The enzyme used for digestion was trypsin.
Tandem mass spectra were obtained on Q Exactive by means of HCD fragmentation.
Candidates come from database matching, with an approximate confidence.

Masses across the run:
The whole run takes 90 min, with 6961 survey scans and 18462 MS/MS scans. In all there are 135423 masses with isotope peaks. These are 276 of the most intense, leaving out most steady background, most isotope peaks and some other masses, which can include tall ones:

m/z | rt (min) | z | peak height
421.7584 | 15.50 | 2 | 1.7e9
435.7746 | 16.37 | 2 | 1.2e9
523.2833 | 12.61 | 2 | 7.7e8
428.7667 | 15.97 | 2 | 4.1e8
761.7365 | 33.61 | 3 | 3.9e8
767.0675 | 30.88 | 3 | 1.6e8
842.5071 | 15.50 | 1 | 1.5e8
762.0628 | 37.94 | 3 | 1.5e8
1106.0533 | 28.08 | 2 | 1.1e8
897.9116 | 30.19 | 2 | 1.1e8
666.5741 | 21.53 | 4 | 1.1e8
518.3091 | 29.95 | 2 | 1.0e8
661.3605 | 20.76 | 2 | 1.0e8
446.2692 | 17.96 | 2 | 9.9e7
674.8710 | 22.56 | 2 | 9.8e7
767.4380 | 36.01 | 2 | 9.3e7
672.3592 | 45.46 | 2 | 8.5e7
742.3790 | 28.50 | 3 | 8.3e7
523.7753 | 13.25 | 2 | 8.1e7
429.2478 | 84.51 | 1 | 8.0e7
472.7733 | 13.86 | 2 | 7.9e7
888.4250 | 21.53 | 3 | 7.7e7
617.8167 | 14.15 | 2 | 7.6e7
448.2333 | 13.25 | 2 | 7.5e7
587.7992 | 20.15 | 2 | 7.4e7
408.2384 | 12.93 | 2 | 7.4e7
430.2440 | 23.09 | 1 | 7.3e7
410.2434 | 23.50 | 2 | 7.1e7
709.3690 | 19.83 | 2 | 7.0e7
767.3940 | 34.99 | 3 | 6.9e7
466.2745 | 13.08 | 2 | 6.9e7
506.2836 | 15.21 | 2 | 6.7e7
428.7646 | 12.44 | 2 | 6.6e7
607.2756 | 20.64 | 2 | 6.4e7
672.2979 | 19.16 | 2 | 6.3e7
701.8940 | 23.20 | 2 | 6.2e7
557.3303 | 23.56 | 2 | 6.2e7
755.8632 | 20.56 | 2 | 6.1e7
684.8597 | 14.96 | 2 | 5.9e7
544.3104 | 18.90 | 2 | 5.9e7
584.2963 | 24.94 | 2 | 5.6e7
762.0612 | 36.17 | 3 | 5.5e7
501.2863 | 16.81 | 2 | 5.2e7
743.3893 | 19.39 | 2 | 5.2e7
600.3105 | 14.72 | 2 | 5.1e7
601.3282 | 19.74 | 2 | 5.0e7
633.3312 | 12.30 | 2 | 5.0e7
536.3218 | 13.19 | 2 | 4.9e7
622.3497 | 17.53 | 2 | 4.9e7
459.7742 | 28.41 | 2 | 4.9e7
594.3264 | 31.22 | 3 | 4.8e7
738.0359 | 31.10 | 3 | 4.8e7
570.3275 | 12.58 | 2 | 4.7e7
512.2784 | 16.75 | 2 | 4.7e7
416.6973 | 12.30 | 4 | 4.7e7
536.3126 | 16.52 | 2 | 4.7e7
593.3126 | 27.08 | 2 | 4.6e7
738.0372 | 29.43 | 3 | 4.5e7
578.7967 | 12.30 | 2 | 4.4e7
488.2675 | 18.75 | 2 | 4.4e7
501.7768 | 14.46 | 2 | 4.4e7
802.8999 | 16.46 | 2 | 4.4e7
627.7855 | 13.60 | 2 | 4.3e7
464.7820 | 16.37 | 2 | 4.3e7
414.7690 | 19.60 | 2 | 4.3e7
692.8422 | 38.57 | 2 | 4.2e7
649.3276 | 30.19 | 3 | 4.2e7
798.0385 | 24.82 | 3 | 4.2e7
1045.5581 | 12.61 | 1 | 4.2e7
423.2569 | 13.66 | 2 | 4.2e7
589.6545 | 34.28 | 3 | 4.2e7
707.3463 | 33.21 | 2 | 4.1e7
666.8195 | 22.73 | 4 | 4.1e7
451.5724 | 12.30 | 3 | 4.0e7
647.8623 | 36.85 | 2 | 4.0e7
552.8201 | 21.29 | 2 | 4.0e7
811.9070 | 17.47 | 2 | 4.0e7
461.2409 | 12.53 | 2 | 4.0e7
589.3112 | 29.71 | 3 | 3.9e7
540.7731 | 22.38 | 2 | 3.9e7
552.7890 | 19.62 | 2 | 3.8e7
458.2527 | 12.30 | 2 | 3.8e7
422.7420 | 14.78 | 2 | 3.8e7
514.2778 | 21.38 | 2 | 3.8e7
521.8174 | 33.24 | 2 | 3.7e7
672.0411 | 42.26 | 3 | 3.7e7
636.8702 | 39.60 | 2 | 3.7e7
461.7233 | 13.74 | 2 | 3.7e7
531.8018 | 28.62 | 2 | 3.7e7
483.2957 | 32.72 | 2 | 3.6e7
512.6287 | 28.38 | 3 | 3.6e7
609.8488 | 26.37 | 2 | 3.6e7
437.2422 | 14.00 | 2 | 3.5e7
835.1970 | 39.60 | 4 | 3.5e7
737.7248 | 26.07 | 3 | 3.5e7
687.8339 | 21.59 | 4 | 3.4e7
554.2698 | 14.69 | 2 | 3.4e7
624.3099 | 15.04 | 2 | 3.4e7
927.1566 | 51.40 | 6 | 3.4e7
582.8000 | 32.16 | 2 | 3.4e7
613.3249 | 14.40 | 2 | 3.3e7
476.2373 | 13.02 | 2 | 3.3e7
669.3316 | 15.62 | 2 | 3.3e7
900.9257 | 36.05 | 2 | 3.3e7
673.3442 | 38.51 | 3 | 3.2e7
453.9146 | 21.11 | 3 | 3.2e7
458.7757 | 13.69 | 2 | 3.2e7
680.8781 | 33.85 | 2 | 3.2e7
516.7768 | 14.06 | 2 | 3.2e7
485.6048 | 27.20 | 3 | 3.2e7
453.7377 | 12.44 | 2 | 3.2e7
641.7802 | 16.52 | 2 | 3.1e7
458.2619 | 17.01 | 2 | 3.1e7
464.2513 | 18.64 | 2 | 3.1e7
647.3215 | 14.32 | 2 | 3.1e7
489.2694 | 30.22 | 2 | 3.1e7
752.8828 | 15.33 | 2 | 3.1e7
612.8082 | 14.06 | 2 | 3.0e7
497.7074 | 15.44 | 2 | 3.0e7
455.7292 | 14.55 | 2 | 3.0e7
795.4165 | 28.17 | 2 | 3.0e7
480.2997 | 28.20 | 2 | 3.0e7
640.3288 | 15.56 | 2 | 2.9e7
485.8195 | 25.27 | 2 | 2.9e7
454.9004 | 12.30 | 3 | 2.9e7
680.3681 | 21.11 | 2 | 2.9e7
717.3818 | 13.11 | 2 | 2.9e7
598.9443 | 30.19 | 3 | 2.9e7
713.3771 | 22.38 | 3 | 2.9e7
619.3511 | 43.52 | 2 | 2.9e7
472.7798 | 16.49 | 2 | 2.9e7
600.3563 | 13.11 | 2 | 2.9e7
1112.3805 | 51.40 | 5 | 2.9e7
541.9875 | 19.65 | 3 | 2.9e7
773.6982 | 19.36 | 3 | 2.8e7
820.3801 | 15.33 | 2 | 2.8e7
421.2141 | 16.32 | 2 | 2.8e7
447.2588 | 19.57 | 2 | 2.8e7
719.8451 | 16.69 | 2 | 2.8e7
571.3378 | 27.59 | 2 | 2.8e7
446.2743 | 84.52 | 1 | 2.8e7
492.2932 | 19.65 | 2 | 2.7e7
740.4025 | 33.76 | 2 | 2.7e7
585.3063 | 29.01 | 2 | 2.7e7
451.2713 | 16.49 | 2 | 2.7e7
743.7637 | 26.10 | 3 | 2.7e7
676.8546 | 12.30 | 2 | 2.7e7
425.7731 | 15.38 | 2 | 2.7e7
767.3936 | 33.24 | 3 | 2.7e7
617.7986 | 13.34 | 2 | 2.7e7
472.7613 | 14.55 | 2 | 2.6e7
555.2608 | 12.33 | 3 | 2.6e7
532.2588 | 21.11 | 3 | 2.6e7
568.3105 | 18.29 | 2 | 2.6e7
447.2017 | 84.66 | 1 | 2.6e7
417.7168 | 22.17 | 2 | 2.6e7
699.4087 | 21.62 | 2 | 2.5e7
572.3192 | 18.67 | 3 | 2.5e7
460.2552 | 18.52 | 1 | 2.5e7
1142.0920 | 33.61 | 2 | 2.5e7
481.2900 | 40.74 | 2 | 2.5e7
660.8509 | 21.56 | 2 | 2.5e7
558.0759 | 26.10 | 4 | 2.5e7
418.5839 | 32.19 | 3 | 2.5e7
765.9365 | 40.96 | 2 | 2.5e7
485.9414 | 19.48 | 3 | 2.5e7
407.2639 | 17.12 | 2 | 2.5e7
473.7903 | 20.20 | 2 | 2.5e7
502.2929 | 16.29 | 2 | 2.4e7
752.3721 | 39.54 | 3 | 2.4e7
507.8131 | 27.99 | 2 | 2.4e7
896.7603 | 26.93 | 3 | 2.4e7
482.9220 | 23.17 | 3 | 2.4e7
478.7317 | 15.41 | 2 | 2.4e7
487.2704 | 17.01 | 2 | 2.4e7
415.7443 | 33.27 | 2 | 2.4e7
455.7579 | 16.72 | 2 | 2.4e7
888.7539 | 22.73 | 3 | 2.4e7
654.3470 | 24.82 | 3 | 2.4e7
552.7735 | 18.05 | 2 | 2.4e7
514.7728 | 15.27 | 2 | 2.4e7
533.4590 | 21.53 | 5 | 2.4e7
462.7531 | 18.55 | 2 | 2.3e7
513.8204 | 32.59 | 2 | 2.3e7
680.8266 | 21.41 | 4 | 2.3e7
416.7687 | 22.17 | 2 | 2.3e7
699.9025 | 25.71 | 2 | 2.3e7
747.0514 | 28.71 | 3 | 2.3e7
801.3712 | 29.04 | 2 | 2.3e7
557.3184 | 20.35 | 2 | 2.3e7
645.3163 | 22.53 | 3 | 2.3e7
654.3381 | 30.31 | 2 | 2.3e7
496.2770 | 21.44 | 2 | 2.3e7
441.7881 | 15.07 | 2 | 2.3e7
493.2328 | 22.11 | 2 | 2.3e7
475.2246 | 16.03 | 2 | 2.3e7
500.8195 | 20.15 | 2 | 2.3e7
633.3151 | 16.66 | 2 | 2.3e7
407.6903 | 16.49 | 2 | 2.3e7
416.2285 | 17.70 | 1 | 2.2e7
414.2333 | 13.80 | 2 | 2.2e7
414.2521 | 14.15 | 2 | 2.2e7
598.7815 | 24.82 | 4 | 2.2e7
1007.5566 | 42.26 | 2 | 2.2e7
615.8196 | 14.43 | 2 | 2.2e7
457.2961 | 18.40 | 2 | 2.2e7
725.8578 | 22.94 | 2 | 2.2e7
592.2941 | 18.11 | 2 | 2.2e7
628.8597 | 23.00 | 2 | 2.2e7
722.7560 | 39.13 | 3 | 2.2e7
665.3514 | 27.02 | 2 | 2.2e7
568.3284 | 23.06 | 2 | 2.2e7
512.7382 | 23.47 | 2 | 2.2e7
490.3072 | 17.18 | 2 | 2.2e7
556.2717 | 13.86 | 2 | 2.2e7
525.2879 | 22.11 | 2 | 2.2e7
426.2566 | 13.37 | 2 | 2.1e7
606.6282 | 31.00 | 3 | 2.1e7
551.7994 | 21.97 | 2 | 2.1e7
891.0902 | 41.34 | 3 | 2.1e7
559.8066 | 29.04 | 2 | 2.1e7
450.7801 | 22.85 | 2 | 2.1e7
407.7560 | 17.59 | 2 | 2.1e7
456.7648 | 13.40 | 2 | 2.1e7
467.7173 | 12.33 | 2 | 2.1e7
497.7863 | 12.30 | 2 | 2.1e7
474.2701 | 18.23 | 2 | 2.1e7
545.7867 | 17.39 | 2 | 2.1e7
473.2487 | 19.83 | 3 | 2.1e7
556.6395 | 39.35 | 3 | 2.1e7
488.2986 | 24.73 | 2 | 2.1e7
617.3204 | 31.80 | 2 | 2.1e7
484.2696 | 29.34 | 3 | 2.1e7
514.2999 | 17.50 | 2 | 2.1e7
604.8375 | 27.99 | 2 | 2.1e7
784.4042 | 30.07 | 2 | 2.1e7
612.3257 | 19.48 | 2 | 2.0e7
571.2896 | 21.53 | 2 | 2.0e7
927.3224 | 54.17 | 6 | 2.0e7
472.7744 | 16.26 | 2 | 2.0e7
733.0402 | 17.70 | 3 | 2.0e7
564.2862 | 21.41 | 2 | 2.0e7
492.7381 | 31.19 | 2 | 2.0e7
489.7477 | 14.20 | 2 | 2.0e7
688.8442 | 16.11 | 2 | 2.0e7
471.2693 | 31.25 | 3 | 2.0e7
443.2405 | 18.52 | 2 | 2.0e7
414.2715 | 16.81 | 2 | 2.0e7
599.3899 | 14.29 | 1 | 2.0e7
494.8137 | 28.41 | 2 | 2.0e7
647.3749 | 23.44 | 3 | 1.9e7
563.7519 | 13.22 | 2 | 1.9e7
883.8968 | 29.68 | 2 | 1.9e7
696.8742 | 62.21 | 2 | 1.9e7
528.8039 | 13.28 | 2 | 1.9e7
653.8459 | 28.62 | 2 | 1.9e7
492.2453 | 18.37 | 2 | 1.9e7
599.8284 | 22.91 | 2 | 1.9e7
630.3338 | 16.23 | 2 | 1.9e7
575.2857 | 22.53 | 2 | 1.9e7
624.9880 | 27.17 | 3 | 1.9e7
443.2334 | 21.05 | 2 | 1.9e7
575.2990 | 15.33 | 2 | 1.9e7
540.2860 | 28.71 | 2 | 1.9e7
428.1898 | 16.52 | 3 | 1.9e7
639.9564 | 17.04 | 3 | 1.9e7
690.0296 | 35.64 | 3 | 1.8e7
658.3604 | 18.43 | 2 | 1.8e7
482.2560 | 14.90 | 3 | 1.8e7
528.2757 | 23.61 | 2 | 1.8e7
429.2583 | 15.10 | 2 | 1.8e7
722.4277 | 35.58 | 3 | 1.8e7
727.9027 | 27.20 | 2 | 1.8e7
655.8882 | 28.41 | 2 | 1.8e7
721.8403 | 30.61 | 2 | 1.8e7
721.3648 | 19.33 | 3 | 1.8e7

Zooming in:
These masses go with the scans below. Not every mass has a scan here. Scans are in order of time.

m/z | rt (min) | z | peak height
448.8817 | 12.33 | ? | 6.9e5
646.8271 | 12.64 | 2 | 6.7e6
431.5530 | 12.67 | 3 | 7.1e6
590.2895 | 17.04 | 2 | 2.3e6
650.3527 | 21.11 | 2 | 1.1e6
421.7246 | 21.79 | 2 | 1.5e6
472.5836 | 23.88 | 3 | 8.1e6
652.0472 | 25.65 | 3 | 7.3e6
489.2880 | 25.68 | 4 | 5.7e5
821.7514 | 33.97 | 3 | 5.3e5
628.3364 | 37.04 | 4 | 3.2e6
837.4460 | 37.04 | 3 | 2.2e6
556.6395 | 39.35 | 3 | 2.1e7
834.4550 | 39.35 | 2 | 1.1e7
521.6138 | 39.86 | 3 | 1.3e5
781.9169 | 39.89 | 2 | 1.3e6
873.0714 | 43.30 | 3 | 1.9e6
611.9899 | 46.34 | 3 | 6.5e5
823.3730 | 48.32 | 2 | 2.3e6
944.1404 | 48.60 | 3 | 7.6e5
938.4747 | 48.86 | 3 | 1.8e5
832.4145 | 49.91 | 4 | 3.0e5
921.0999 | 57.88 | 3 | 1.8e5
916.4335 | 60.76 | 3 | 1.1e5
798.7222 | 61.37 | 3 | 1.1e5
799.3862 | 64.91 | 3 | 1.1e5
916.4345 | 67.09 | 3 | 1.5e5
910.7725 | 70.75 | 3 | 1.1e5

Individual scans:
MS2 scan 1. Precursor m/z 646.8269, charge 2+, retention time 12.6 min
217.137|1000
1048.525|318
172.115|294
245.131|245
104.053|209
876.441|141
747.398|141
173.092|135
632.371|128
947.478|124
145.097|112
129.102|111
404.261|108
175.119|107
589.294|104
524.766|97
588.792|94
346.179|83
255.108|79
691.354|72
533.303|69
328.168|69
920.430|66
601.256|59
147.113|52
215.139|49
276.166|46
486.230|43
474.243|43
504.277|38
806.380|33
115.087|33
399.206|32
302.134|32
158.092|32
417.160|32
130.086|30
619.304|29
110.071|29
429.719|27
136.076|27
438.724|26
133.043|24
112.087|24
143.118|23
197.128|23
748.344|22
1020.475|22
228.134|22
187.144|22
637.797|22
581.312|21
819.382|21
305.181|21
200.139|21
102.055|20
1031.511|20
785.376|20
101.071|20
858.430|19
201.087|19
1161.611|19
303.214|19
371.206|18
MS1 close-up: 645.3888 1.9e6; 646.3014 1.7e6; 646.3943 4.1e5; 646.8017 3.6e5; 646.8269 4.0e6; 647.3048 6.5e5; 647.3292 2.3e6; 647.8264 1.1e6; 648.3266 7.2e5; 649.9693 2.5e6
Call: MITAEDVETRK, strong
Fragment assignments: {"y1": 147.113, "y2": 303.214, "y3": 404.261, "y4": 533.303, "y5": 632.371, "y6": 747.398, "y7": 876.441, "y7^2+": 438.724, "y8": 947.478, "y8^2+": 474.243, "y9": 1048.525, "y9^2+": 524.766, "y10": 1161.611, "y10^2+": 581.312, "b2": 245.131, "b3": 346.179, "y1-18": 129.102, "y1-17": 130.086, "y7-18": 858.430, "y7-18^2+": 429.719, "b3-18": 328.168, "b4-18": 399.206, "a2": 217.137, "int TA-28": 145.097, "int TA": 173.092, "int IT-28": 187.144, "int IT-18": 197.128, "int AE": 201.087, "int IT": 215.139, "int TAE": 302.134, "int TAED": 417.160, "Imm-E": 102.055, "Imm-M": 104.053, "Imm-R-17": 112.087}
Apparently also in the isolation window: DRVDDALC(+57.02)ATR/2 at m/z 646.30, with y1 175.119, y2 276.166, b4 486.230, b5 601.256, y6 691.354, b7 785.376, y7 806.380, y9 1020.475

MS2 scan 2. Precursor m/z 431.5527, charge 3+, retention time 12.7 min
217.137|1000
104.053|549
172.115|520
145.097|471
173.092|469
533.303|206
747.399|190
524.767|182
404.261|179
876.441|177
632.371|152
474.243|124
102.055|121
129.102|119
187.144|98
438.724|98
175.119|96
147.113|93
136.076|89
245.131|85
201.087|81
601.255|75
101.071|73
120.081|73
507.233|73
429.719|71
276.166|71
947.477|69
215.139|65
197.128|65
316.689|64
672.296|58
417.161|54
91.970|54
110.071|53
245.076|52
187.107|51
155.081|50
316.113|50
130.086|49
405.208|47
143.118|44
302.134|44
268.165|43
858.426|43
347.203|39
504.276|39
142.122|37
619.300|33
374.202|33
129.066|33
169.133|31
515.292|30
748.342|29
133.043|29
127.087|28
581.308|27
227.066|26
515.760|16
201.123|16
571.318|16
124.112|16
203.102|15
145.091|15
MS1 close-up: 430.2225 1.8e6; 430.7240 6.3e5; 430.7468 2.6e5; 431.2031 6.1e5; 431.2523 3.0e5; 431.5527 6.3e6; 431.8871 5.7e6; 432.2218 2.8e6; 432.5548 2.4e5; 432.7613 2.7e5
Same neutral mass as scan 1, at another charge and at about the same time. Shared peaks include that scan's y5, y6, y7, y7^2+, y8, y8^2+, y9^2+ and y10^2+.
Call: MITAEDVETRK, strong
Fragment assignments: {"y1": 147.113, "y3": 404.261, "y4": 533.303, "y5": 632.371, "y5^2+": 316.689, "y6": 747.399, "y6^2+": 374.202, "y7": 876.441, "y7^2+": 438.724, "y8": 947.477, "y8^2+": 474.243, "y9^2+": 524.767, "y10^2+": 581.308, "b2": 245.131, "y1-18": 129.102, "y1-17": 130.086, "y4-18": 515.292, "y7-18": 858.426, "y7-18^2+": 429.719, "y9-18^2+": 515.760, "a2": 217.137, "int TA-28": 145.097, "int TA-18": 155.081, "int TA": 173.092, "int IT-28": 187.144, "int IT-18": 197.128, "int AE": 201.087, "int IT": 215.139, "int ED-18": 227.066, "int ED": 245.076, "int TAE": 302.134, "int AED": 316.113, "int TAED": 417.161, "Imm-E": 102.055, "Imm-M": 104.053}

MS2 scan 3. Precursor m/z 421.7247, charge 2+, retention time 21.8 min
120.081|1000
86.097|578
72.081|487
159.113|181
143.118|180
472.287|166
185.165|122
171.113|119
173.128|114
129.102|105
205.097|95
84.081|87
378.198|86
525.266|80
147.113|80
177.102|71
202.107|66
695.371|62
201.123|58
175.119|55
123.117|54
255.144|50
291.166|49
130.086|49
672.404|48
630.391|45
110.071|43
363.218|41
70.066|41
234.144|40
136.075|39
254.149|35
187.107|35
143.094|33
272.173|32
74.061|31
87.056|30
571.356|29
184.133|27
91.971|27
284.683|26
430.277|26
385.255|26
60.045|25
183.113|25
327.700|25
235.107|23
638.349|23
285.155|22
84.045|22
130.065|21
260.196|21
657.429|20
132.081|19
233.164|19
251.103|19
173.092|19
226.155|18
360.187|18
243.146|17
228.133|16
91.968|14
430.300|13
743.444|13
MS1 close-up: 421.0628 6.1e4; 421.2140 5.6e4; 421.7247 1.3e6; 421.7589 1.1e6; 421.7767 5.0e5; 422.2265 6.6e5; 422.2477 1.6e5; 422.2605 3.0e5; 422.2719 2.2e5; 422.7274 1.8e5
Call: FGLFSGSK, very strong
Fragment assignments: {"y1": 147.113, "y2": 234.144, "y3": 291.166, "y4": 378.198, "y5": 525.266, "y6": 638.349, "y7": 695.371, "b2": 205.097, "y1-18": 129.102, "y1-17": 130.086, "y4-18": 360.187, "a2": 177.102, "int GL-28": 143.118, "int GL": 171.113, "int FS": 235.107, "Imm-S": 60.045, "Imm-K-17": 84.081, "Imm-L/I": 86.097, "Imm-F": 120.081}

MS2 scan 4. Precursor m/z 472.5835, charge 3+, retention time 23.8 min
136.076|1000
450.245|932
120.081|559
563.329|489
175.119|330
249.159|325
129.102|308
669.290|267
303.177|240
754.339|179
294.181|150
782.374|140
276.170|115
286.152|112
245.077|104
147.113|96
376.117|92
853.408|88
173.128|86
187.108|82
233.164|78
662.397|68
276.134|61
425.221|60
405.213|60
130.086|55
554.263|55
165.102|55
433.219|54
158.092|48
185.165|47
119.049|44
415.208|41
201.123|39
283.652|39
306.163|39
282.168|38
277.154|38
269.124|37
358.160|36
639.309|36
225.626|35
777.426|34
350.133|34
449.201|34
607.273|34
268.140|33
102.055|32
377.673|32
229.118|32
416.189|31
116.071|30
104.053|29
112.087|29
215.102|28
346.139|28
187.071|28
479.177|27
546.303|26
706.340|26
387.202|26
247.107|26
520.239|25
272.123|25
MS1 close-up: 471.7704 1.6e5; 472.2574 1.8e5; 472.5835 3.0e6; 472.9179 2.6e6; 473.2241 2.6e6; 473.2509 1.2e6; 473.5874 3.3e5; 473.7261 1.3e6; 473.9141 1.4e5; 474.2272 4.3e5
Call: FKEYADVLFQR, very strong
Fragment assignments: {"y1": 175.119, "y2": 303.177, "y3": 450.245, "y3^2+": 225.626, "y4": 563.329, "y4^2+": 282.168, "y5": 662.397, "y6": 777.426, "b2": 276.170, "b3": 405.213, "b5": 639.309, "b6": 754.339, "b6^2+": 377.673, "b7": 853.408, "y1-17": 158.092, "y2-17": 286.152, "y3-17": 433.219, "y4-17": 546.303, "b3-18": 387.202, "int AD": 187.071, "int DV-28": 187.108, "int DV": 215.102, "int FQ": 276.134, "int YAD": 350.133, "int YADV": 449.201, "int EYAD": 479.177, "Imm-E": 102.055, "Imm-R-17": 112.087, "Imm-F": 120.081, "Imm-Y": 136.076}

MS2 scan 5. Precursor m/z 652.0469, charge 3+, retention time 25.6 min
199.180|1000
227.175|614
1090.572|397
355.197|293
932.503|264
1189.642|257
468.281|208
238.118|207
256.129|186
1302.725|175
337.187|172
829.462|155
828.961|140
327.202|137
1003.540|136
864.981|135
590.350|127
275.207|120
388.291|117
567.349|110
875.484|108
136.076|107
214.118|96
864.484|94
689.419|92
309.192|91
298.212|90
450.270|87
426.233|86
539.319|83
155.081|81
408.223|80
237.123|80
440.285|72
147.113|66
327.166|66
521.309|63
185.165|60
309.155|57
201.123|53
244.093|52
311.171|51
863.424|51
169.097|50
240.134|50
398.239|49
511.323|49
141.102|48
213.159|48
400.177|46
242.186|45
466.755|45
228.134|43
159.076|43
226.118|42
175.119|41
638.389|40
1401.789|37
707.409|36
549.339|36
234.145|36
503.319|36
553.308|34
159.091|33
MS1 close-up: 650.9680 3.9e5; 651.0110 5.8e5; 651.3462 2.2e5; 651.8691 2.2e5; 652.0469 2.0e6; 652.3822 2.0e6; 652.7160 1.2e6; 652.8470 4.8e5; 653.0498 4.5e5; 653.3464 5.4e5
Call: IIAPGTVIVSAGGEVSDIKK, very strong
Fragment assignments: {"y1": 147.113, "y2": 275.207, "y3": 388.291, "y4": 503.319, "y5": 590.350, "y6": 689.419, "y8": 875.484, "y9": 932.503, "y9^2+": 466.755, "y10": 1003.540, "y11": 1090.572, "y12": 1189.642, "y13": 1302.725, "y14": 1401.789, "y17^2+": 828.961, "y18^2+": 864.484, "b2": 227.175, "b3": 298.212, "a2": 199.180, "int AP-28": 141.102, "int PG": 155.081, "int GT": 159.076, "int AP": 169.097, "int VI-28": 185.165, "int TV": 201.123, "int VI": 213.159, "int APG": 226.118, "int PGT-18": 238.118, "int IK": 242.186, "int GGE": 244.093, "int PGT": 256.129, "int APGT": 327.166, "int PGTV": 355.197, "int PGTVI": 468.281, "int PGTVIV": 567.349, "y17^2+ 13C": 829.462, "y18^2+ 13C": 864.981}

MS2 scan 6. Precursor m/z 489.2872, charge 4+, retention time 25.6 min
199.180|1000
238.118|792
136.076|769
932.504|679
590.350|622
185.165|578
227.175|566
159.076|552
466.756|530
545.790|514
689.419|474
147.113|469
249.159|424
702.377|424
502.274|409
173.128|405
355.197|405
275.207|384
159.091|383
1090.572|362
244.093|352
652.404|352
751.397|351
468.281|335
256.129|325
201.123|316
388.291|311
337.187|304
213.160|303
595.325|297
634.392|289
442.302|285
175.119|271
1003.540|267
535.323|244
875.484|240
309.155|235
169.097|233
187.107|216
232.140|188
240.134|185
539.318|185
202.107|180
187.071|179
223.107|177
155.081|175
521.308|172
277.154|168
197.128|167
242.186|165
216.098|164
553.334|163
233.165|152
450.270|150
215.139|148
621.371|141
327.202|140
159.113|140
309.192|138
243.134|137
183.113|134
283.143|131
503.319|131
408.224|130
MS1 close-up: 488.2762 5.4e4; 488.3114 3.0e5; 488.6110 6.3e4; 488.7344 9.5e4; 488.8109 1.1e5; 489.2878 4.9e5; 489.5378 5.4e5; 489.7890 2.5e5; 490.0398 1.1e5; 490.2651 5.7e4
Same neutral mass as scan 5, at another charge and at about the same time. Shared peaks include that scan's y4, y5, y6, y8, y9, y9^2+, y10 and y11.
Call: IIAPGTVIVSAGGEVSDIKK, very strong
Fragment assignments: {"y1": 147.113, "y2": 275.207, "y3": 388.291, "y4": 503.319, "y5": 590.350, "y6": 689.419, "y8": 875.484, "y9": 932.504, "y9^2+": 466.756, "y10": 1003.540, "y10^2+": 502.274, "y11": 1090.572, "y11^2+": 545.790, "y12^2+": 595.325, "b2": 227.175, "b6": 553.334, "b7": 652.404, "b6-18": 535.323, "b7-18": 634.392, "a2": 199.180, "int PG": 155.081, "int GT": 159.076, "int VS-28": 159.113, "int AP": 169.097, "int TV-28": 173.128, "int TV-18": 183.113, "int VI-28": 185.165, "int GE": 187.071, "int VS": 187.107, "int TV": 201.123, "int VI": 213.160, "int SAG": 216.098, "int PGT-18": 238.118, "int IK": 242.186, "int GGE": 244.093, "int PGT": 256.129, "int PGTV": 355.197, "int PGTVI": 468.281}

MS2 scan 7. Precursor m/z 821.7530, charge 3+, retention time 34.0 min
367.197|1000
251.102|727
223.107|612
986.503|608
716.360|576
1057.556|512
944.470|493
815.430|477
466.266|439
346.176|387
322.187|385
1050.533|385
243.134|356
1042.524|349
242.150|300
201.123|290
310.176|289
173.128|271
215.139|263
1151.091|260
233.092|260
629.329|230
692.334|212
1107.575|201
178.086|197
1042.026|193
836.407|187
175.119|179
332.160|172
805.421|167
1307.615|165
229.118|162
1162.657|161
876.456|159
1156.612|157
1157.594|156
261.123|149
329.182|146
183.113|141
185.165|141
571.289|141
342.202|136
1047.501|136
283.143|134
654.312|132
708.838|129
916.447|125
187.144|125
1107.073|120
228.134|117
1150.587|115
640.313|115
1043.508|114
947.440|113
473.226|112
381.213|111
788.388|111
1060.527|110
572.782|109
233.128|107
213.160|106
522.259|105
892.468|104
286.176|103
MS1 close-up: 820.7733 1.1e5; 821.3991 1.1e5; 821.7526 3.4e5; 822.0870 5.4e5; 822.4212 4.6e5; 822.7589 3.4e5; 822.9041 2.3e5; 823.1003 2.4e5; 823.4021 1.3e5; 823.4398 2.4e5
Call: YSIQGMRPGGPYVLEVSYVGYK, very strong
Fragment assignments: {"y2": 310.176, "y3": 367.197, "y4": 466.266, "y5": 629.329, "y6": 716.360, "y7": 815.430, "y8": 944.470, "y9": 1057.556, "y10": 1156.612, "y16^2+": 892.468, "y18^2+": 986.503, "y19^2+": 1050.533, "y20^2+": 1107.073, "y21^2+": 1150.587, "b2": 251.102, "b7": 836.407, "b10": 1047.501, "b11^2+": 572.782, "b12": 1307.615, "b12^2+": 654.312, "y15-18^2+": 805.421, "y19-17^2+": 1042.026, "b2-18": 233.092, "b3-18": 346.176, "a2": 223.107, "int SI-28": 173.128, "int SI-18": 183.113, "int VL-28": 185.165, "int SI": 201.123, "int VL": 213.160, "int LE-28": 215.139, "int EV": 229.118, "int PY-28": 233.128, "int IQ": 242.150, "int LE": 243.134, "int PY": 261.123, "int SIQ": 329.182, "int VLE": 342.202, "int QGMR": 473.226, "int PGGPYV": 571.289, "y19-17^2+ 13C": 1042.524, "y20^2+ 13C": 1107.575, "y21^2+ 13C": 1151.091}

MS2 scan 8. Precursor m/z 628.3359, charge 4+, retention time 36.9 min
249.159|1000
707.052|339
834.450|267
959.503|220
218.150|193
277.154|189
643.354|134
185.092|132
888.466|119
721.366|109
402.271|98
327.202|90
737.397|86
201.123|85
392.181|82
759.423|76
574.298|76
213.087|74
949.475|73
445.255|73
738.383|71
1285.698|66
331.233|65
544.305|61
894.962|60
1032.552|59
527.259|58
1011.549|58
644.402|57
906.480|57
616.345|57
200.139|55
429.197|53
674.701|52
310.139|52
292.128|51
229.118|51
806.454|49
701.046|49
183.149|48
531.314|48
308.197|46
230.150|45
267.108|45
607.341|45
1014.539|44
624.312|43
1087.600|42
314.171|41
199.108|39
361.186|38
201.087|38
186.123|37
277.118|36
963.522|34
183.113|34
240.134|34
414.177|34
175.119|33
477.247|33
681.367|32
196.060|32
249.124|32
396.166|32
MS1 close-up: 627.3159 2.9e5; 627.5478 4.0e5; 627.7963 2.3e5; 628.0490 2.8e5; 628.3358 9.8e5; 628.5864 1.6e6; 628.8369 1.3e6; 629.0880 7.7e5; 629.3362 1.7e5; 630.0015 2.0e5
Call: YLDPPLHEFLPTKAEDIEALAK, very strong
Fragment assignments: {"y2": 218.150, "y3": 331.233, "y4": 402.271, "y5": 531.314, "y6": 644.402, "y7": 759.423, "y8": 888.466, "y9": 959.503, "y10": 1087.600, "y10^2+": 544.305, "y12": 1285.698, "y12^2+": 643.354, "y16^2+": 906.480, "y18^2+": 1011.549, "y18^3+": 674.701, "y19^3+": 707.052, "b2": 277.154, "b3": 392.181, "y2-18": 200.139, "y2-17": 201.123, "a2": 249.159, "int DP-28": 185.092, "int PT": 199.108, "int AE": 201.087, "int DP": 213.087, "int LD": 229.118, "int TK": 230.150, "int EF-28": 249.124, "int HE": 267.108, "int EF": 277.118, "int PPL": 308.197, "int DPP": 310.139, "int IEA": 314.171, "int PTK": 327.202, "int HEF-18": 396.166, "int HEF": 414.177, "int AEDI": 429.197, "int PPLH": 445.255, "int PLHE": 477.247, "int LHEF": 527.259, "int PPLHE": 574.298, "int PLHEF": 624.312, "int PPLHEF": 721.366, "int PLHEFL": 737.397}

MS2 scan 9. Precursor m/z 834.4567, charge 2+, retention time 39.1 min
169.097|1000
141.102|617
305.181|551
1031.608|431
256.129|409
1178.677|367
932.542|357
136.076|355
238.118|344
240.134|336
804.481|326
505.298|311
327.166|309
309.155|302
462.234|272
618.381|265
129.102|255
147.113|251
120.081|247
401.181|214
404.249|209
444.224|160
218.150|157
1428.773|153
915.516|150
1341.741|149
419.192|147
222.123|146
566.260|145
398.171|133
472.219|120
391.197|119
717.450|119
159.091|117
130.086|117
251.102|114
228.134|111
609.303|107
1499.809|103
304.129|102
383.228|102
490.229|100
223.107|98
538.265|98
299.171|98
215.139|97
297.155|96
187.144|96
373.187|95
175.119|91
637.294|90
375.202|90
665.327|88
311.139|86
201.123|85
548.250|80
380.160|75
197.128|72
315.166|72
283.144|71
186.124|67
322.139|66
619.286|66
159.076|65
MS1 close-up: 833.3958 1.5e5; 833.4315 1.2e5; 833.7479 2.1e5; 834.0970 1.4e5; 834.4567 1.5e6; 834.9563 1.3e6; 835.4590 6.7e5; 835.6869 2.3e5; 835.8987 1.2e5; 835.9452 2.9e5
Call: APASYFVQSVLTVSAK, very strong
Fragment assignments: {"y1": 147.113, "y2": 218.150, "y3": 305.181, "y4": 404.249, "y5": 505.298, "y6": 618.381, "y7": 717.450, "y8": 804.481, "y9": 932.542, "y10": 1031.608, "y11": 1178.677, "y12": 1341.741, "y13": 1428.773, "y14": 1499.809, "b2": 169.097, "b3": 240.134, "b4": 327.166, "b5": 490.229, "b6": 637.294, "y1-18": 129.102, "y1-17": 130.086, "y2-17": 201.123, "y9-17": 915.516, "b3-18": 222.123, "b4-18": 309.155, "b5-18": 472.219, "b6-18": 619.286, "a2": 141.102, "a4": 299.171, "a5": 462.234, "a6": 609.303, "int AS": 159.076, "int LT-28": 187.144, "int LT-18": 197.128, "int LT": 215.139, "int SY-28": 223.107, "int VQ": 228.134, "int PAS-18": 238.118, "int SY": 251.102, "int PAS": 256.129, "int YF-28": 283.144, "int VQS-18": 297.155, "int ASY-18": 304.129, "int YF": 311.139, "int VQS": 315.166, "int ASY": 322.139, "int FVQ": 375.202, "int SYF-18": 380.160, "int SYF": 398.171, "int PASY": 419.192, "int YFVQ": 538.265, "int PASYF": 566.260, "int PASYFV": 665.327, "Imm-F": 120.081, "Imm-Y": 136.076}

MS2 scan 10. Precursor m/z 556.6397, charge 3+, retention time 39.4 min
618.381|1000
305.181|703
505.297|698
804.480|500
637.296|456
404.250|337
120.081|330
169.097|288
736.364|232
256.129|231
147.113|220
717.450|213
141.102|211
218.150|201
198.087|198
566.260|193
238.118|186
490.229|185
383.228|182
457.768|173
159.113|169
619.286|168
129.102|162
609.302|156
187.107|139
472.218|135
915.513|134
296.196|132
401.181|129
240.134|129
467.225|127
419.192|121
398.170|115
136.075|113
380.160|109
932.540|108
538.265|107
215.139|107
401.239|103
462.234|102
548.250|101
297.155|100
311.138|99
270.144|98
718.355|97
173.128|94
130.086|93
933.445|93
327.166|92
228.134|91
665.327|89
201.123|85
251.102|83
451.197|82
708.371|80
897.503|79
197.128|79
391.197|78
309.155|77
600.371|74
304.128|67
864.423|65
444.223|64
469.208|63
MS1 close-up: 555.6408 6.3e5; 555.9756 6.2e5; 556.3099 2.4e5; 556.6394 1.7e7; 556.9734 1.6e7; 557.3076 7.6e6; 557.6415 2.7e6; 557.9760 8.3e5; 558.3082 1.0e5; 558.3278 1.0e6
Same neutral mass as scan 9, in a different charge state and at about the same time. Recurring here: that scan's y2, y3, y4, y5, y6, y7, y8 and y9.
Call: APASYFVQSVLTVSAK, very strong
Fragment assignments: {"y1": 147.113, "y2": 218.150, "y3": 305.181, "y4": 404.250, "y5": 505.297, "y6": 618.381, "y7": 717.450, "y8": 804.480, "y9": 932.540, "b2": 169.097, "b3": 240.134, "b4": 327.166, "b5": 490.229, "b6": 637.296, "b7": 736.364, "b8": 864.423, "y1-18": 129.102, "y1-17": 130.086, "y2-17": 201.123, "y6-18": 600.371, "y9-17": 915.513, "y9-18^2+": 457.768, "b4-18": 309.155, "b5-18": 472.218, "b6-18": 619.286, "b7-18": 718.355, "b9-18": 933.445, "a2": 141.102, "a5": 462.234, "a6": 609.302, "a7": 708.371, "int SV-28": 159.113, "int SV": 187.107, "int LT-18": 197.128, "int LT": 215.139, "int VQ": 228.134, "int PAS-18": 238.118, "int SY": 251.102, "int PAS": 256.129, "int YF": 311.138, "int SYF-18": 380.160, "int SYF": 398.170, "int SVLT": 401.239, "int PASY": 419.192, "int ASYF": 469.208, "int YFVQ": 538.265, "int PASYF": 566.260, "int PASYFV": 665.327, "Imm-F": 120.081, "Imm-Y": 136.075}

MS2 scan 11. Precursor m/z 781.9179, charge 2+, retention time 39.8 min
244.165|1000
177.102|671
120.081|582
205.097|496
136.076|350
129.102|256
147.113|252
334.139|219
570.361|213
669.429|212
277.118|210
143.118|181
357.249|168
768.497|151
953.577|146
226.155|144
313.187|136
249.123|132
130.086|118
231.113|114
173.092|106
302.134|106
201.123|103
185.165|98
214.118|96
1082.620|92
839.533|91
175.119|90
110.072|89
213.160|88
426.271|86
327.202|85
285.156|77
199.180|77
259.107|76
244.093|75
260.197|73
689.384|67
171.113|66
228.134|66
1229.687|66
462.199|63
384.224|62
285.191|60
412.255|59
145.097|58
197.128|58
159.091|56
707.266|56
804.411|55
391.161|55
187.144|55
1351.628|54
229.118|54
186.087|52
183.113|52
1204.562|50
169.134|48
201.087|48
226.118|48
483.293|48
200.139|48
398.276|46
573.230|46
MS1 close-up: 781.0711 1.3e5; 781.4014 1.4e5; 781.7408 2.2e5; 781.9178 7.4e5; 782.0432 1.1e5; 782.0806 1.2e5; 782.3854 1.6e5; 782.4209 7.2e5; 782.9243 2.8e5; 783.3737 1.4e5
Call: GFEFANEVVGGVIPK, very strong
Fragment assignments: {"y1": 147.113, "y2": 244.165, "y3": 357.249, "y6": 570.361, "y7": 669.429, "y8": 768.497, "y11": 1082.620, "y12": 1229.687, "b2": 205.097, "b3": 334.139, "y1-18": 129.102, "y1-17": 130.086, "y2-18": 226.155, "a2": 177.102, "int VI-28": 185.165, "int AN": 186.087, "int EV-28": 201.123, "int VI": 213.160, "int VGG": 214.118, "int EV": 229.118, "int NE": 244.093, "int FE-28": 249.123, "int FE-18": 259.107, "int FE": 277.118, "int VVGG": 313.187, "int GGVI": 327.202, "int EFAN": 462.199, "Imm-F": 120.081}

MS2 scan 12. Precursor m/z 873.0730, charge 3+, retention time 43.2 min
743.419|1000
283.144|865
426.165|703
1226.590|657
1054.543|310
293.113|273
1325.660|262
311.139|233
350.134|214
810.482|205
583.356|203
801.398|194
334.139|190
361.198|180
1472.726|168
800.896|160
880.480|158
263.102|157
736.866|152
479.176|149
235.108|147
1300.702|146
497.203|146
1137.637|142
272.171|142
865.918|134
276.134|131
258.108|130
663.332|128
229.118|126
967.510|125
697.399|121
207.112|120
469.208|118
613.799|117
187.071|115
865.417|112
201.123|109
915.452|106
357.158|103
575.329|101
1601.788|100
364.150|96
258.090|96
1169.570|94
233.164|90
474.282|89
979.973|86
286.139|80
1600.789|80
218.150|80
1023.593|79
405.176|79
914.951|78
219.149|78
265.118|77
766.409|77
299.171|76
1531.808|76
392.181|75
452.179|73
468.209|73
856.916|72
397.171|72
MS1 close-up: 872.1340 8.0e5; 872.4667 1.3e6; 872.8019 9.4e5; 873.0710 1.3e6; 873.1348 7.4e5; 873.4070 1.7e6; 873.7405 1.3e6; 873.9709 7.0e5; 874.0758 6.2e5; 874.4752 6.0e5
Call: YFDAYEVEGAFVGDSSHPATIWR, very strong
Fragment assignments: {"y2": 361.198, "y3": 474.282, "y4": 575.329, "y6": 743.419, "y7": 880.480, "y8": 967.510, "y9": 1054.543, "y10": 1169.570, "y11": 1226.590, "y11^2+": 613.799, "y12": 1325.660, "y12^2+": 663.332, "y13": 1472.726, "y13^2+": 736.866, "y15": 1600.789, "y15^2+": 800.896, "y16^2+": 865.417, "y17^2+": 914.951, "b2": 311.139, "b3": 426.165, "b4": 497.203, "a2": 283.144, "a4": 469.208, "int DA": 187.071, "int EV-28": 201.123, "int AY-28": 207.112, "int EV": 229.118, "int AY": 235.108, "int EGA": 258.108, "int FD": 263.102, "int YE-28": 265.118, "int GAF": 276.134, "int VEG": 286.139, "int YE": 293.113, "int FDA": 334.139, "int DAY": 350.134, "int AYE": 364.150, "int YEV": 392.181, "int EGAF": 405.176, "int DAYE": 479.176, "y15^2+ 13C": 801.398, "y16^2+ 13C": 865.918, "y17^2+ 13C": 915.452, "y15 13C": 1601.788}
Apparently also in the isolation window: FIWYNNVINPTLPR/2 at m/z 873.97, with y2 272.171, y5 583.356, y6 697.399, y7 810.482, y9 1023.593, y10 1137.637, y11 1300.702

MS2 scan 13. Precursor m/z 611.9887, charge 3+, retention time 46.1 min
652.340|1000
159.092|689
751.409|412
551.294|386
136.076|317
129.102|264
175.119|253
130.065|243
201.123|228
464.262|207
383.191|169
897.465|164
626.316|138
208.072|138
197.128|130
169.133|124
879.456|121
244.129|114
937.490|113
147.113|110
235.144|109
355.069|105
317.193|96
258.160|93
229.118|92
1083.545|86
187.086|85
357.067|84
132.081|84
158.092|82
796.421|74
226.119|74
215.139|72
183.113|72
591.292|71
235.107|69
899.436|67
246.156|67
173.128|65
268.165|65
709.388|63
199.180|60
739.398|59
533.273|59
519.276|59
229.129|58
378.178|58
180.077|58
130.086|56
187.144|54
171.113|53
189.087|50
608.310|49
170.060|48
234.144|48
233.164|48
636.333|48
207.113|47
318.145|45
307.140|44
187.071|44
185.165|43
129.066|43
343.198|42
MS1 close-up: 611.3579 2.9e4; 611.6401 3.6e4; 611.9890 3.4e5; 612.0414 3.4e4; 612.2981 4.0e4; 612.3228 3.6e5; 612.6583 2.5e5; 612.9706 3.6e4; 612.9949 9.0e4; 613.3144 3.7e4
Call: KDPVADLGTWVTSFAAR, very strong
Fragment assignments: {"y1": 175.119, "y2": 246.156, "y3": 317.193, "y4": 464.262, "y5": 551.294, "y6": 652.340, "y7": 751.409, "y8": 937.490, "b2": 244.129, "b6": 626.316, "b7": 739.398, "b8": 796.421, "b9": 897.465, "b10": 1083.545, "y1-17": 158.092, "y2-17": 229.129, "b2-18": 226.119, "b9-18": 879.456, "int PV-28": 169.133, "int VA": 171.113, "int VT-28": 173.128, "int VT-18": 183.113, "int AD": 187.071, "int TS": 189.087, "int PV": 197.128, "int VT": 201.123, "int SF-28": 207.113, "int DL": 229.118, "int SF": 235.107, "int PVA": 268.165, "int DPVA": 383.191, "Imm-W": 159.092}

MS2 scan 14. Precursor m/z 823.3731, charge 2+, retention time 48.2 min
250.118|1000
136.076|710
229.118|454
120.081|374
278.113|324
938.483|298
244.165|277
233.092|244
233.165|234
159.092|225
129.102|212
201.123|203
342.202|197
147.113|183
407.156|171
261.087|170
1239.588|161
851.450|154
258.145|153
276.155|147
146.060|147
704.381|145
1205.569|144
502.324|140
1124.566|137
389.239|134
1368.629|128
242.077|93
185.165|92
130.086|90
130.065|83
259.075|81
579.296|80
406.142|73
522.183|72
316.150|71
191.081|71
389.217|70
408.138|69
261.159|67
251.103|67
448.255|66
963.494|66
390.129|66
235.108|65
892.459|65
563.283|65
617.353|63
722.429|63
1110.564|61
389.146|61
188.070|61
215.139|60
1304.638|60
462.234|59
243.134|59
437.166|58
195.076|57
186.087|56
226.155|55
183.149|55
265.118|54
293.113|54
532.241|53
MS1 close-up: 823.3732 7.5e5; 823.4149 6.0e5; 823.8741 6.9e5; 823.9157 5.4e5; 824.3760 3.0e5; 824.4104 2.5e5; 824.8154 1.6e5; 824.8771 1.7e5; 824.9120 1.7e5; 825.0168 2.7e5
Call: unknown
Seems to contain ions of: FIQM(+15.99)FADVVMGFPK/2 at m/z 823.41, with y1 147.113, y2 244.165, b2 261.159, b3 389.217, y4 448.255, y5 579.296, y8 892.459, y9 963.494, y10 1110.564

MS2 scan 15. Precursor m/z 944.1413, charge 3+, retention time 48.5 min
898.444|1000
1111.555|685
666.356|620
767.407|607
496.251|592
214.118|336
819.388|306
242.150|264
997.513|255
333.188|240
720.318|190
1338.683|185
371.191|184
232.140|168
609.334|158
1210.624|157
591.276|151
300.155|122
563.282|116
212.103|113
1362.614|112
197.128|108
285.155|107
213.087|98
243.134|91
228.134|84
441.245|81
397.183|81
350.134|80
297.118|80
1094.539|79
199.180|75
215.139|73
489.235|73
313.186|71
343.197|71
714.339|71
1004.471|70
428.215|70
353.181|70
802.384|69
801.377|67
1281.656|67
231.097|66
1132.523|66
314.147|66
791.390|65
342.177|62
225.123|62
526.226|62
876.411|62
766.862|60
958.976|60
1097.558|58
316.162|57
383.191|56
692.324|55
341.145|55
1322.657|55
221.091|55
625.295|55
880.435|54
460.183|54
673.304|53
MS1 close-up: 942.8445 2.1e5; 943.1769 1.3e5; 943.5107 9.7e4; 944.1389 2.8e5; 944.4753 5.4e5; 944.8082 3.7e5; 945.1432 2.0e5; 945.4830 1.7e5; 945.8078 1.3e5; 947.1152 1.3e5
Call: AGLEGYEVGQQTELGAVNVM(+15.99)TGIYTGR picked at isotope +1, moderate; alternatively AGLEGYEVGQQTELGAVN(+0.98)VM(+15.99)TGIYTGR, very weak
The extra dalton could be deamidation or an isotope peak.
Fragment assignments, assuming the first: {"y2": 232.140, "y3": 333.188, "y4": 496.251, "y5": 609.334, "y6": 666.356, "y7": 767.407, "b3": 242.150, "b4": 371.191, "b5": 428.215, "b6": 591.276, "b7": 720.318, "b8": 819.388, "b9": 876.411, "b10": 1004.471, "b11": 1132.523, "b13": 1362.614, "y3-17": 316.162, "b4-18": 353.181, "b8-18": 801.377, "a4": 343.197, "a6": 563.282, "a7": 692.324, "a8": 791.390, "int TE-18": 213.087, "int VN": 214.118, "int LE-28": 215.139, "int GY": 221.091, "int LE-18": 225.123, "int GAV": 228.134, "int TE": 231.097, "int LE": 243.134, "int VGQ": 285.155, "int GLE": 300.155, "int VNV": 313.186, "int GQQ": 314.147, "int GAVN": 342.177, "int EGY": 350.134, "b8-18 13C": 802.384}

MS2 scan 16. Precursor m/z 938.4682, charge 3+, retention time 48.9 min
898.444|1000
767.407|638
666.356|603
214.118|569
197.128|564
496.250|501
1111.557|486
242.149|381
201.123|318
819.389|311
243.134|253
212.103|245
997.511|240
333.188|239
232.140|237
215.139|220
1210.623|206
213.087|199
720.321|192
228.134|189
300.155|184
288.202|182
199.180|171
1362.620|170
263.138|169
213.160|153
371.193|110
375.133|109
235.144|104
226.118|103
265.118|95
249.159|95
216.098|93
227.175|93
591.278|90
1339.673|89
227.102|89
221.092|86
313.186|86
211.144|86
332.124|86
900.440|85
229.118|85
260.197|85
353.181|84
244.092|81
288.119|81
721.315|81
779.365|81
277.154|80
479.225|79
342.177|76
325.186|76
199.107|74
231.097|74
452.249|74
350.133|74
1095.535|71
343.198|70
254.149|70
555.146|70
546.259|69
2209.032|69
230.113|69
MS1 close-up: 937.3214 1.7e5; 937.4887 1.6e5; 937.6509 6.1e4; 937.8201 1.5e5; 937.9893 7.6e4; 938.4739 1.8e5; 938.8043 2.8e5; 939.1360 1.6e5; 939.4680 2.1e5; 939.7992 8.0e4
Call: AGLEGYEVGQQTELGAVNVMTGIYTGR, very strong
Fragment assignments: {"y2": 232.140, "y3": 333.188, "y4": 496.250, "y6": 666.356, "y7": 767.407, "y8": 898.444, "y9": 997.511, "y10": 1111.557, "y11": 1210.623, "b3": 242.149, "b4": 371.193, "b6": 591.278, "b7": 720.321, "b8": 819.389, "b13": 1362.620, "y4-17": 479.225, "b4-18": 353.181, "a4": 343.198, "int EV-28": 201.123, "int QT-18": 212.103, "int TE-18": 213.087, "int VN": 214.118, "int LE-28": 215.139, "int GY": 221.092, "int GAV": 228.134, "int EV": 229.118, "int QT": 230.113, "int TE": 231.097, "int LE": 243.134, "int IY-28": 249.159, "int YT": 265.118, "int IY": 277.154, "int GLE": 300.155, "int VNV": 313.186, "int EGY-18": 332.124, "int GAVN": 342.177, "int EGY": 350.133}

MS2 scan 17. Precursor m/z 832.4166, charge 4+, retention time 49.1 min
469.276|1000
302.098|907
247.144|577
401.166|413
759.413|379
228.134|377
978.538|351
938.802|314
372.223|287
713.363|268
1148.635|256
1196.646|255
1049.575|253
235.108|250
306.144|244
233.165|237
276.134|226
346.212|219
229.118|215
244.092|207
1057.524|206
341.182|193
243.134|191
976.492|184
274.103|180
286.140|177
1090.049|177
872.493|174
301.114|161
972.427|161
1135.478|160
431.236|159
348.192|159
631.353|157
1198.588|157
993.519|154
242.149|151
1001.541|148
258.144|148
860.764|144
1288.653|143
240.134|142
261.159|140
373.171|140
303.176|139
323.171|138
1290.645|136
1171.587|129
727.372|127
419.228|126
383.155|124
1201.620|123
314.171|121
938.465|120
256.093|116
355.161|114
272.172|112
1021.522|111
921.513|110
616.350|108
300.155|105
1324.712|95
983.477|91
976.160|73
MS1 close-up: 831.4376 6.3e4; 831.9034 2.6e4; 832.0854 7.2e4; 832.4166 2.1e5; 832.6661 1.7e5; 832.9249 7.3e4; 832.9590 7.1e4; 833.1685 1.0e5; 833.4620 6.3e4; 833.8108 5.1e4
Call: N(+0.98)GEVIAYAISEHIEFAGVHSGDATIQFPPQK, strong
Fragment assignments: {"y3": 372.223, "y4": 469.276, "y5": 616.350, "y11": 1201.620, "y12": 1288.653, "y13^2+": 713.363, "y19^2+": 1021.522, "y20^2+": 1090.049, "y26^3+": 938.465, "y27^3+": 976.160, "b3": 302.098, "b4": 401.166, "y2-17": 258.144, "y6-17": 727.372, "b4-18": 383.155, "a3": 274.103, "a4": 373.171, "int AGV": 228.134, "int GDA": 244.092, "int FAG": 276.134, "int GEV": 286.140, "int AYA": 306.144, "int PPQ": 323.171, "int IAY": 348.192, "int IAYA": 419.228, "y26^3+ 13C": 938.802, "y27^3+ 13C": 976.492}

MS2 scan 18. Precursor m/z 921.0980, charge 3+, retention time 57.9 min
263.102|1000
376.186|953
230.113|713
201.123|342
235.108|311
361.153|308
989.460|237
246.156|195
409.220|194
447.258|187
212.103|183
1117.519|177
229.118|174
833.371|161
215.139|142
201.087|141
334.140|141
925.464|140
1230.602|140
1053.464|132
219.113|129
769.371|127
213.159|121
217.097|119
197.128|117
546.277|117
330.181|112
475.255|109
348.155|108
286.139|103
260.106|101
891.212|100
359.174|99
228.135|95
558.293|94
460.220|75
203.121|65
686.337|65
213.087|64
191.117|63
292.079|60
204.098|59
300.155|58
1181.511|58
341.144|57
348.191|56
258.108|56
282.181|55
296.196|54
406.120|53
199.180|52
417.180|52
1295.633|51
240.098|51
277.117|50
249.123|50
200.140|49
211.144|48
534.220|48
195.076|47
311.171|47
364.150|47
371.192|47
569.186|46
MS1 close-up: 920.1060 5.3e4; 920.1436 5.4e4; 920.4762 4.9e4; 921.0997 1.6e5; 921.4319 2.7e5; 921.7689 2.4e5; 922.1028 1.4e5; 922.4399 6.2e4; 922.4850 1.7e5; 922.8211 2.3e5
Call: FDLVTQMVGEFAELQGVM(+15.99)GM(+15.99)HYAR, strong
Fragment assignments: {"y2": 246.156, "y3": 409.220, "y4": 546.277, "y9": 1053.464, "y10": 1181.511, "b2": 263.102, "b3": 376.186, "b4": 475.255, "y6-64": 686.337, "y7-64": 833.371, "y9-64": 989.460, "y10-64": 1117.519, "y11-64": 1230.602, "b5-18": 558.293, "a2": 235.108, "a3": 348.191, "a4": 447.258, "int VGE": 286.139, "int GEF": 334.140, "int EFA": 348.155, "int QMV": 359.174, "int TQM": 361.153, "int ELQ": 371.192, "int MVGE": 417.180, "int VTQM": 460.220}

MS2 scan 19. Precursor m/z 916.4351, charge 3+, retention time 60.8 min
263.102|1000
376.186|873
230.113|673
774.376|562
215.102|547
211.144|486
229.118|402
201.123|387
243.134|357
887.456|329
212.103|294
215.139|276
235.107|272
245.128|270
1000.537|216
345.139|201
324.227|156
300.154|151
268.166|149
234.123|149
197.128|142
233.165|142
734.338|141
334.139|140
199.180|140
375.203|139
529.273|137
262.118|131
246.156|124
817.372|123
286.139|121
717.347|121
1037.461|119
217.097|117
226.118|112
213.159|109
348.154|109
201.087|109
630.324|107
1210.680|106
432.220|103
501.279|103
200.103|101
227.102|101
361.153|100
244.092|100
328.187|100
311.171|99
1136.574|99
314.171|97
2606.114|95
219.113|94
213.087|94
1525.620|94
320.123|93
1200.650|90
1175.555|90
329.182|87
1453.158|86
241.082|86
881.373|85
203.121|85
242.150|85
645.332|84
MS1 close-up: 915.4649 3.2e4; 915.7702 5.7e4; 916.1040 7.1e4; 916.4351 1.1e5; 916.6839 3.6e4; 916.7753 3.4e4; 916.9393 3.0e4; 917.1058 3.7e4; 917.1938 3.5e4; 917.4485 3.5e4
Call: FDLVTQMVGEFAELQGVM(+15.99)GMHYAR picked at isotope +2, moderate
Fragment assignments: {"y2": 246.156, "y6": 734.338, "y7": 881.373, "y9": 1037.461, "b2": 263.102, "b3": 376.186, "y7-64": 817.372, "a2": 235.107, "int VGE": 286.139, "int VTQ-18": 311.171, "int AEL": 314.171, "int DLV": 328.187, "int VTQ": 329.182, "int GEF": 334.139, "int EFA": 348.154, "int TQM": 361.153}

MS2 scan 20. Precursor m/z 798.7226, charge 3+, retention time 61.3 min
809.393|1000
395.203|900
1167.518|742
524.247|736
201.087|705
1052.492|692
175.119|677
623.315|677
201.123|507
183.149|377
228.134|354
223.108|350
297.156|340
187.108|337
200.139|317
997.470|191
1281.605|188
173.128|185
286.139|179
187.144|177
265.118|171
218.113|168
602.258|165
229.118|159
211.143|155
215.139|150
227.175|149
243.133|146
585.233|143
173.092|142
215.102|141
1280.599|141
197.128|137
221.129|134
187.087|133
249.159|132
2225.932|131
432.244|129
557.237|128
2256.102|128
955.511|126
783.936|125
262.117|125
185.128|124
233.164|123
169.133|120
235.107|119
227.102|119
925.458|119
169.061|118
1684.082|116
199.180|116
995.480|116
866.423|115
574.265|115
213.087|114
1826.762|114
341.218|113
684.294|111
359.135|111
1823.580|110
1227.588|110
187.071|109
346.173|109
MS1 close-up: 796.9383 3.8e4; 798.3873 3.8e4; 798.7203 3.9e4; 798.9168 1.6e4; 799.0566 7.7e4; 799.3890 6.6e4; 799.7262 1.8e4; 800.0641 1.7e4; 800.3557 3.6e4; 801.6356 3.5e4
Call: AEMNGVVNLSVLDGWWVEGYR, very strong
Fragment assignments: {"y1": 175.119, "y3": 395.203, "y4": 524.247, "y5": 623.315, "y6": 809.393, "y7": 995.480, "y8": 1052.492, "y9": 1167.518, "y10": 1280.599, "b2": 201.087, "b6": 602.258, "b6-17": 585.233, "b7-17": 684.294, "b10-18": 997.470, "a2": 173.092, "a6": 574.265, "int EG-18": 169.061, "int LS-28": 173.128, "int EG": 187.071, "int SV": 187.108, "int NL-28": 200.139, "int LS": 201.123, "int NL": 228.134, "int LD": 229.118, "int LDG": 286.139, "int DGW": 359.135, "y10 13C": 1281.605}

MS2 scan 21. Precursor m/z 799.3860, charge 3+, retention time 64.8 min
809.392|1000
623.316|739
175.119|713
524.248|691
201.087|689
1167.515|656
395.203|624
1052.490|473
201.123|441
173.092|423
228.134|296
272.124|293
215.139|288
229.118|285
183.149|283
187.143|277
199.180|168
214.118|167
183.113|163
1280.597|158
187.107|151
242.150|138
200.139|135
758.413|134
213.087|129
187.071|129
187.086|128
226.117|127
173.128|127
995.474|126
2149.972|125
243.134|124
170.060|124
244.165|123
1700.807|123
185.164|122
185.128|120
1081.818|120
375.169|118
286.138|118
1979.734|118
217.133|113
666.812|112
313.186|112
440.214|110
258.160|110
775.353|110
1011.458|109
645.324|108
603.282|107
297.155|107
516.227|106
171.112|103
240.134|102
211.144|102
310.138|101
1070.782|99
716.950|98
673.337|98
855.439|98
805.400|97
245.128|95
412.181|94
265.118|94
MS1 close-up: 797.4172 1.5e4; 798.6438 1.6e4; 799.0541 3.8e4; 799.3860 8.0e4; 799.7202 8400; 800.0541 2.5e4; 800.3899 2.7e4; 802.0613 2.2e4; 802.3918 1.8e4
Call: AEMN(+0.98)GVVNLSVLDGWWVEGYR picked at isotope +1, moderate; alternatively AEMNGVVN(+0.98)LSVLDGWWVEGYR picked at isotope +1, very weak
Fragment assignments, assuming the first: {"y1": 175.119, "y3": 395.203, "y4": 524.248, "y5": 623.316, "y6": 809.392, "y7": 995.474, "y8": 1052.490, "y9": 1167.515, "y10": 1280.597, "b2": 201.087, "a2": 173.092, "int LS-28": 173.128, "int LS-18": 183.113, "int EG": 187.071, "int SV": 187.107, "int NL-28": 200.139, "int LS": 201.123, "int VN": 214.118, "int NL": 228.134, "int LD": 229.118, "int N(+0.98)GV": 272.124, "int LDG": 286.138, "int VVN": 313.186}

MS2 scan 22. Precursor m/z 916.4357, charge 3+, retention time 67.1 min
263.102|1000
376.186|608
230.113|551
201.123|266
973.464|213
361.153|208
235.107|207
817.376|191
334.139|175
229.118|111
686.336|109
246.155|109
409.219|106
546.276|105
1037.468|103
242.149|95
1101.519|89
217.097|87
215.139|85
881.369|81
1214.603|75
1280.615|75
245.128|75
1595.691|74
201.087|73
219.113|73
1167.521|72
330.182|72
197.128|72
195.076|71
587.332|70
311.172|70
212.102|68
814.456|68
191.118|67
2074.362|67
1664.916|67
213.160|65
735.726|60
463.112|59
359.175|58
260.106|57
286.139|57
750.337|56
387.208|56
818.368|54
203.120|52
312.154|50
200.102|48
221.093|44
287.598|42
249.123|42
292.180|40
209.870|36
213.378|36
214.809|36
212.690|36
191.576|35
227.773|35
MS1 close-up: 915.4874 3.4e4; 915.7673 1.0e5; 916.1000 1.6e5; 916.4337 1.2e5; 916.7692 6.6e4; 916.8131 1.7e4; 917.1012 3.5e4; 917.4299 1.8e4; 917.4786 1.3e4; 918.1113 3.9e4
Call: FDLVTQMVGEFAELQGVMGM(+15.99)HYAR picked at isotope +2, moderate
Fragment assignments: {"y2": 246.155, "y3": 409.219, "y4": 546.276, "y6": 750.337, "y7": 881.369, "y9": 1037.468, "b2": 263.102, "b3": 376.186, "y6-64": 686.336, "y7-64": 817.376, "y9-64": 973.464, "y10-64": 1101.519, "y11-64": 1214.603, "b7-17": 818.368, "a2": 235.107, "int FA-28": 191.118, "int AE": 201.087, "int VT": 201.123, "int TQ-18": 212.102, "int LV": 213.160, "int FA": 219.113, "int DL": 229.118, "int TQ": 230.113, "int LQ": 242.149, "int QM": 260.106, "int VGE": 286.139, "int GEF": 334.139, "int QMV": 359.175, "int TQM": 361.153}

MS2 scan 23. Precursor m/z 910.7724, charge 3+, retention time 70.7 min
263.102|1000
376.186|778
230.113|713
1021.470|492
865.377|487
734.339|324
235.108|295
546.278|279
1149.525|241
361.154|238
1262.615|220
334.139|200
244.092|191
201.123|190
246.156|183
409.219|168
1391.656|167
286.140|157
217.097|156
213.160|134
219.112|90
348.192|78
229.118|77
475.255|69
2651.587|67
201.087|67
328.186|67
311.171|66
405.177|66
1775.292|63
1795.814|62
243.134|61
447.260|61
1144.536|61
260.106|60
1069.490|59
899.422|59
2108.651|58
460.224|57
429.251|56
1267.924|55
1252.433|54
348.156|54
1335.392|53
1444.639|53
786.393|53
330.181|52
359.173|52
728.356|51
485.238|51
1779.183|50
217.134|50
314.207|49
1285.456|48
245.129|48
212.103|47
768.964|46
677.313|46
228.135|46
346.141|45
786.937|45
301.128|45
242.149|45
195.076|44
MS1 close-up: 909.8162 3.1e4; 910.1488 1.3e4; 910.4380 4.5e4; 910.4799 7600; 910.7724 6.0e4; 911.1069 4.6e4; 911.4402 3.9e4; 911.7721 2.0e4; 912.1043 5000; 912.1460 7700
Call: FDLVTQMVGEFAELQGVMGMHYAR picked at isotope +1, very strong
Fragment assignments: {"y2": 246.156, "y3": 409.219, "y4": 546.278, "y5": 677.313, "y6": 734.339, "y7": 865.377, "y9": 1021.470, "y10": 1149.525, "y11": 1262.615, "y12": 1391.656, "y16": 1795.814, "b2": 263.102, "b3": 376.186, "b4": 475.255, "a2": 235.108, "a3": 348.192, "a4": 447.260, "int AE": 201.087, "int VT": 201.123, "int TQ-18": 212.103, "int LV": 213.160, "int FA": 219.112, "int DL": 229.118, "int TQ": 230.113, "int LQ": 242.149, "int EL": 243.134, "int QM": 260.106, "int VGE": 286.140, "int HY": 301.128, "int LVT": 314.207, "int DLV": 328.186, "int GEF": 334.139, "int EFA": 348.156, "int QMV": 359.173, "int TQM": 361.154, "int GEFA": 405.177, "int VTQM": 460.224}

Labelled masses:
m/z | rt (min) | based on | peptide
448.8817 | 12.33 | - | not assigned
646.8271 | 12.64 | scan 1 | MITAEDVETRK
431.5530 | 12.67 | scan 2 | MITAEDVETRK
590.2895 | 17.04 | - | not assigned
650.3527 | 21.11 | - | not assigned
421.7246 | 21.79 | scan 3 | FGLFSGSK
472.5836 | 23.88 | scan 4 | FKEYADVLFQR
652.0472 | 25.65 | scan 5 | IIAPGTVIVSAGGEVSDIKK
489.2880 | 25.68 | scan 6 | IIAPGTVIVSAGGEVSDIKK
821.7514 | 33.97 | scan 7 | YSIQGMRPGGPYVLEVSYVGYK
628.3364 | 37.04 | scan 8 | YLDPPLHEFLPTKAEDIEALAK
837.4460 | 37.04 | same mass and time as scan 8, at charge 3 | YLDPPLHEFLPTKAEDIEALAK
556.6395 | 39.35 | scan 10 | APASYFVQSVLTVSAK
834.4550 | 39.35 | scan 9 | APASYFVQSVLTVSAK
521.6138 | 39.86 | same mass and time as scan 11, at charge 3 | GFEFANEVVGGVIPK
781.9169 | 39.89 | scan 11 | GFEFANEVVGGVIPK
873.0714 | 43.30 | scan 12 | YFDAYEVEGAFVGDSSHPATIWR
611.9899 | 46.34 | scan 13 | KDPVADLGTWVTSFAAR
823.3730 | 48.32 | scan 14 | not assigned
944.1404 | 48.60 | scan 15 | AGLEGYEVGQQTELGAVNVM(+15.99)TGIYTGR picked at isotope +1 (uncertain)
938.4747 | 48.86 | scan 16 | AGLEGYEVGQQTELGAVNVMTGIYTGR
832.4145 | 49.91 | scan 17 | N(+0.98)GEVIAYAISEHIEFAGVHSGDATIQFPPQK
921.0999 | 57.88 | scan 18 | FDLVTQMVGEFAELQGVM(+15.99)GM(+15.99)HYAR
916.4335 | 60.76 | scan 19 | FDLVTQMVGEFAELQGVM(+15.99)GMHYAR picked at isotope +2 (uncertain)
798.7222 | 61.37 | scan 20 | AEMNGVVNLSVLDGWWVEGYR
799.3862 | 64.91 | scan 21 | AEMN(+0.98)GVVNLSVLDGWWVEGYR picked at isotope +1 (uncertain)
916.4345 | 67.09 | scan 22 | FDLVTQMVGEFAELQGVMGM(+15.99)HYAR picked at isotope +2 (uncertain)
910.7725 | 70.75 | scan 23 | FDLVTQMVGEFAELQGVMGMHYAR picked at isotope +1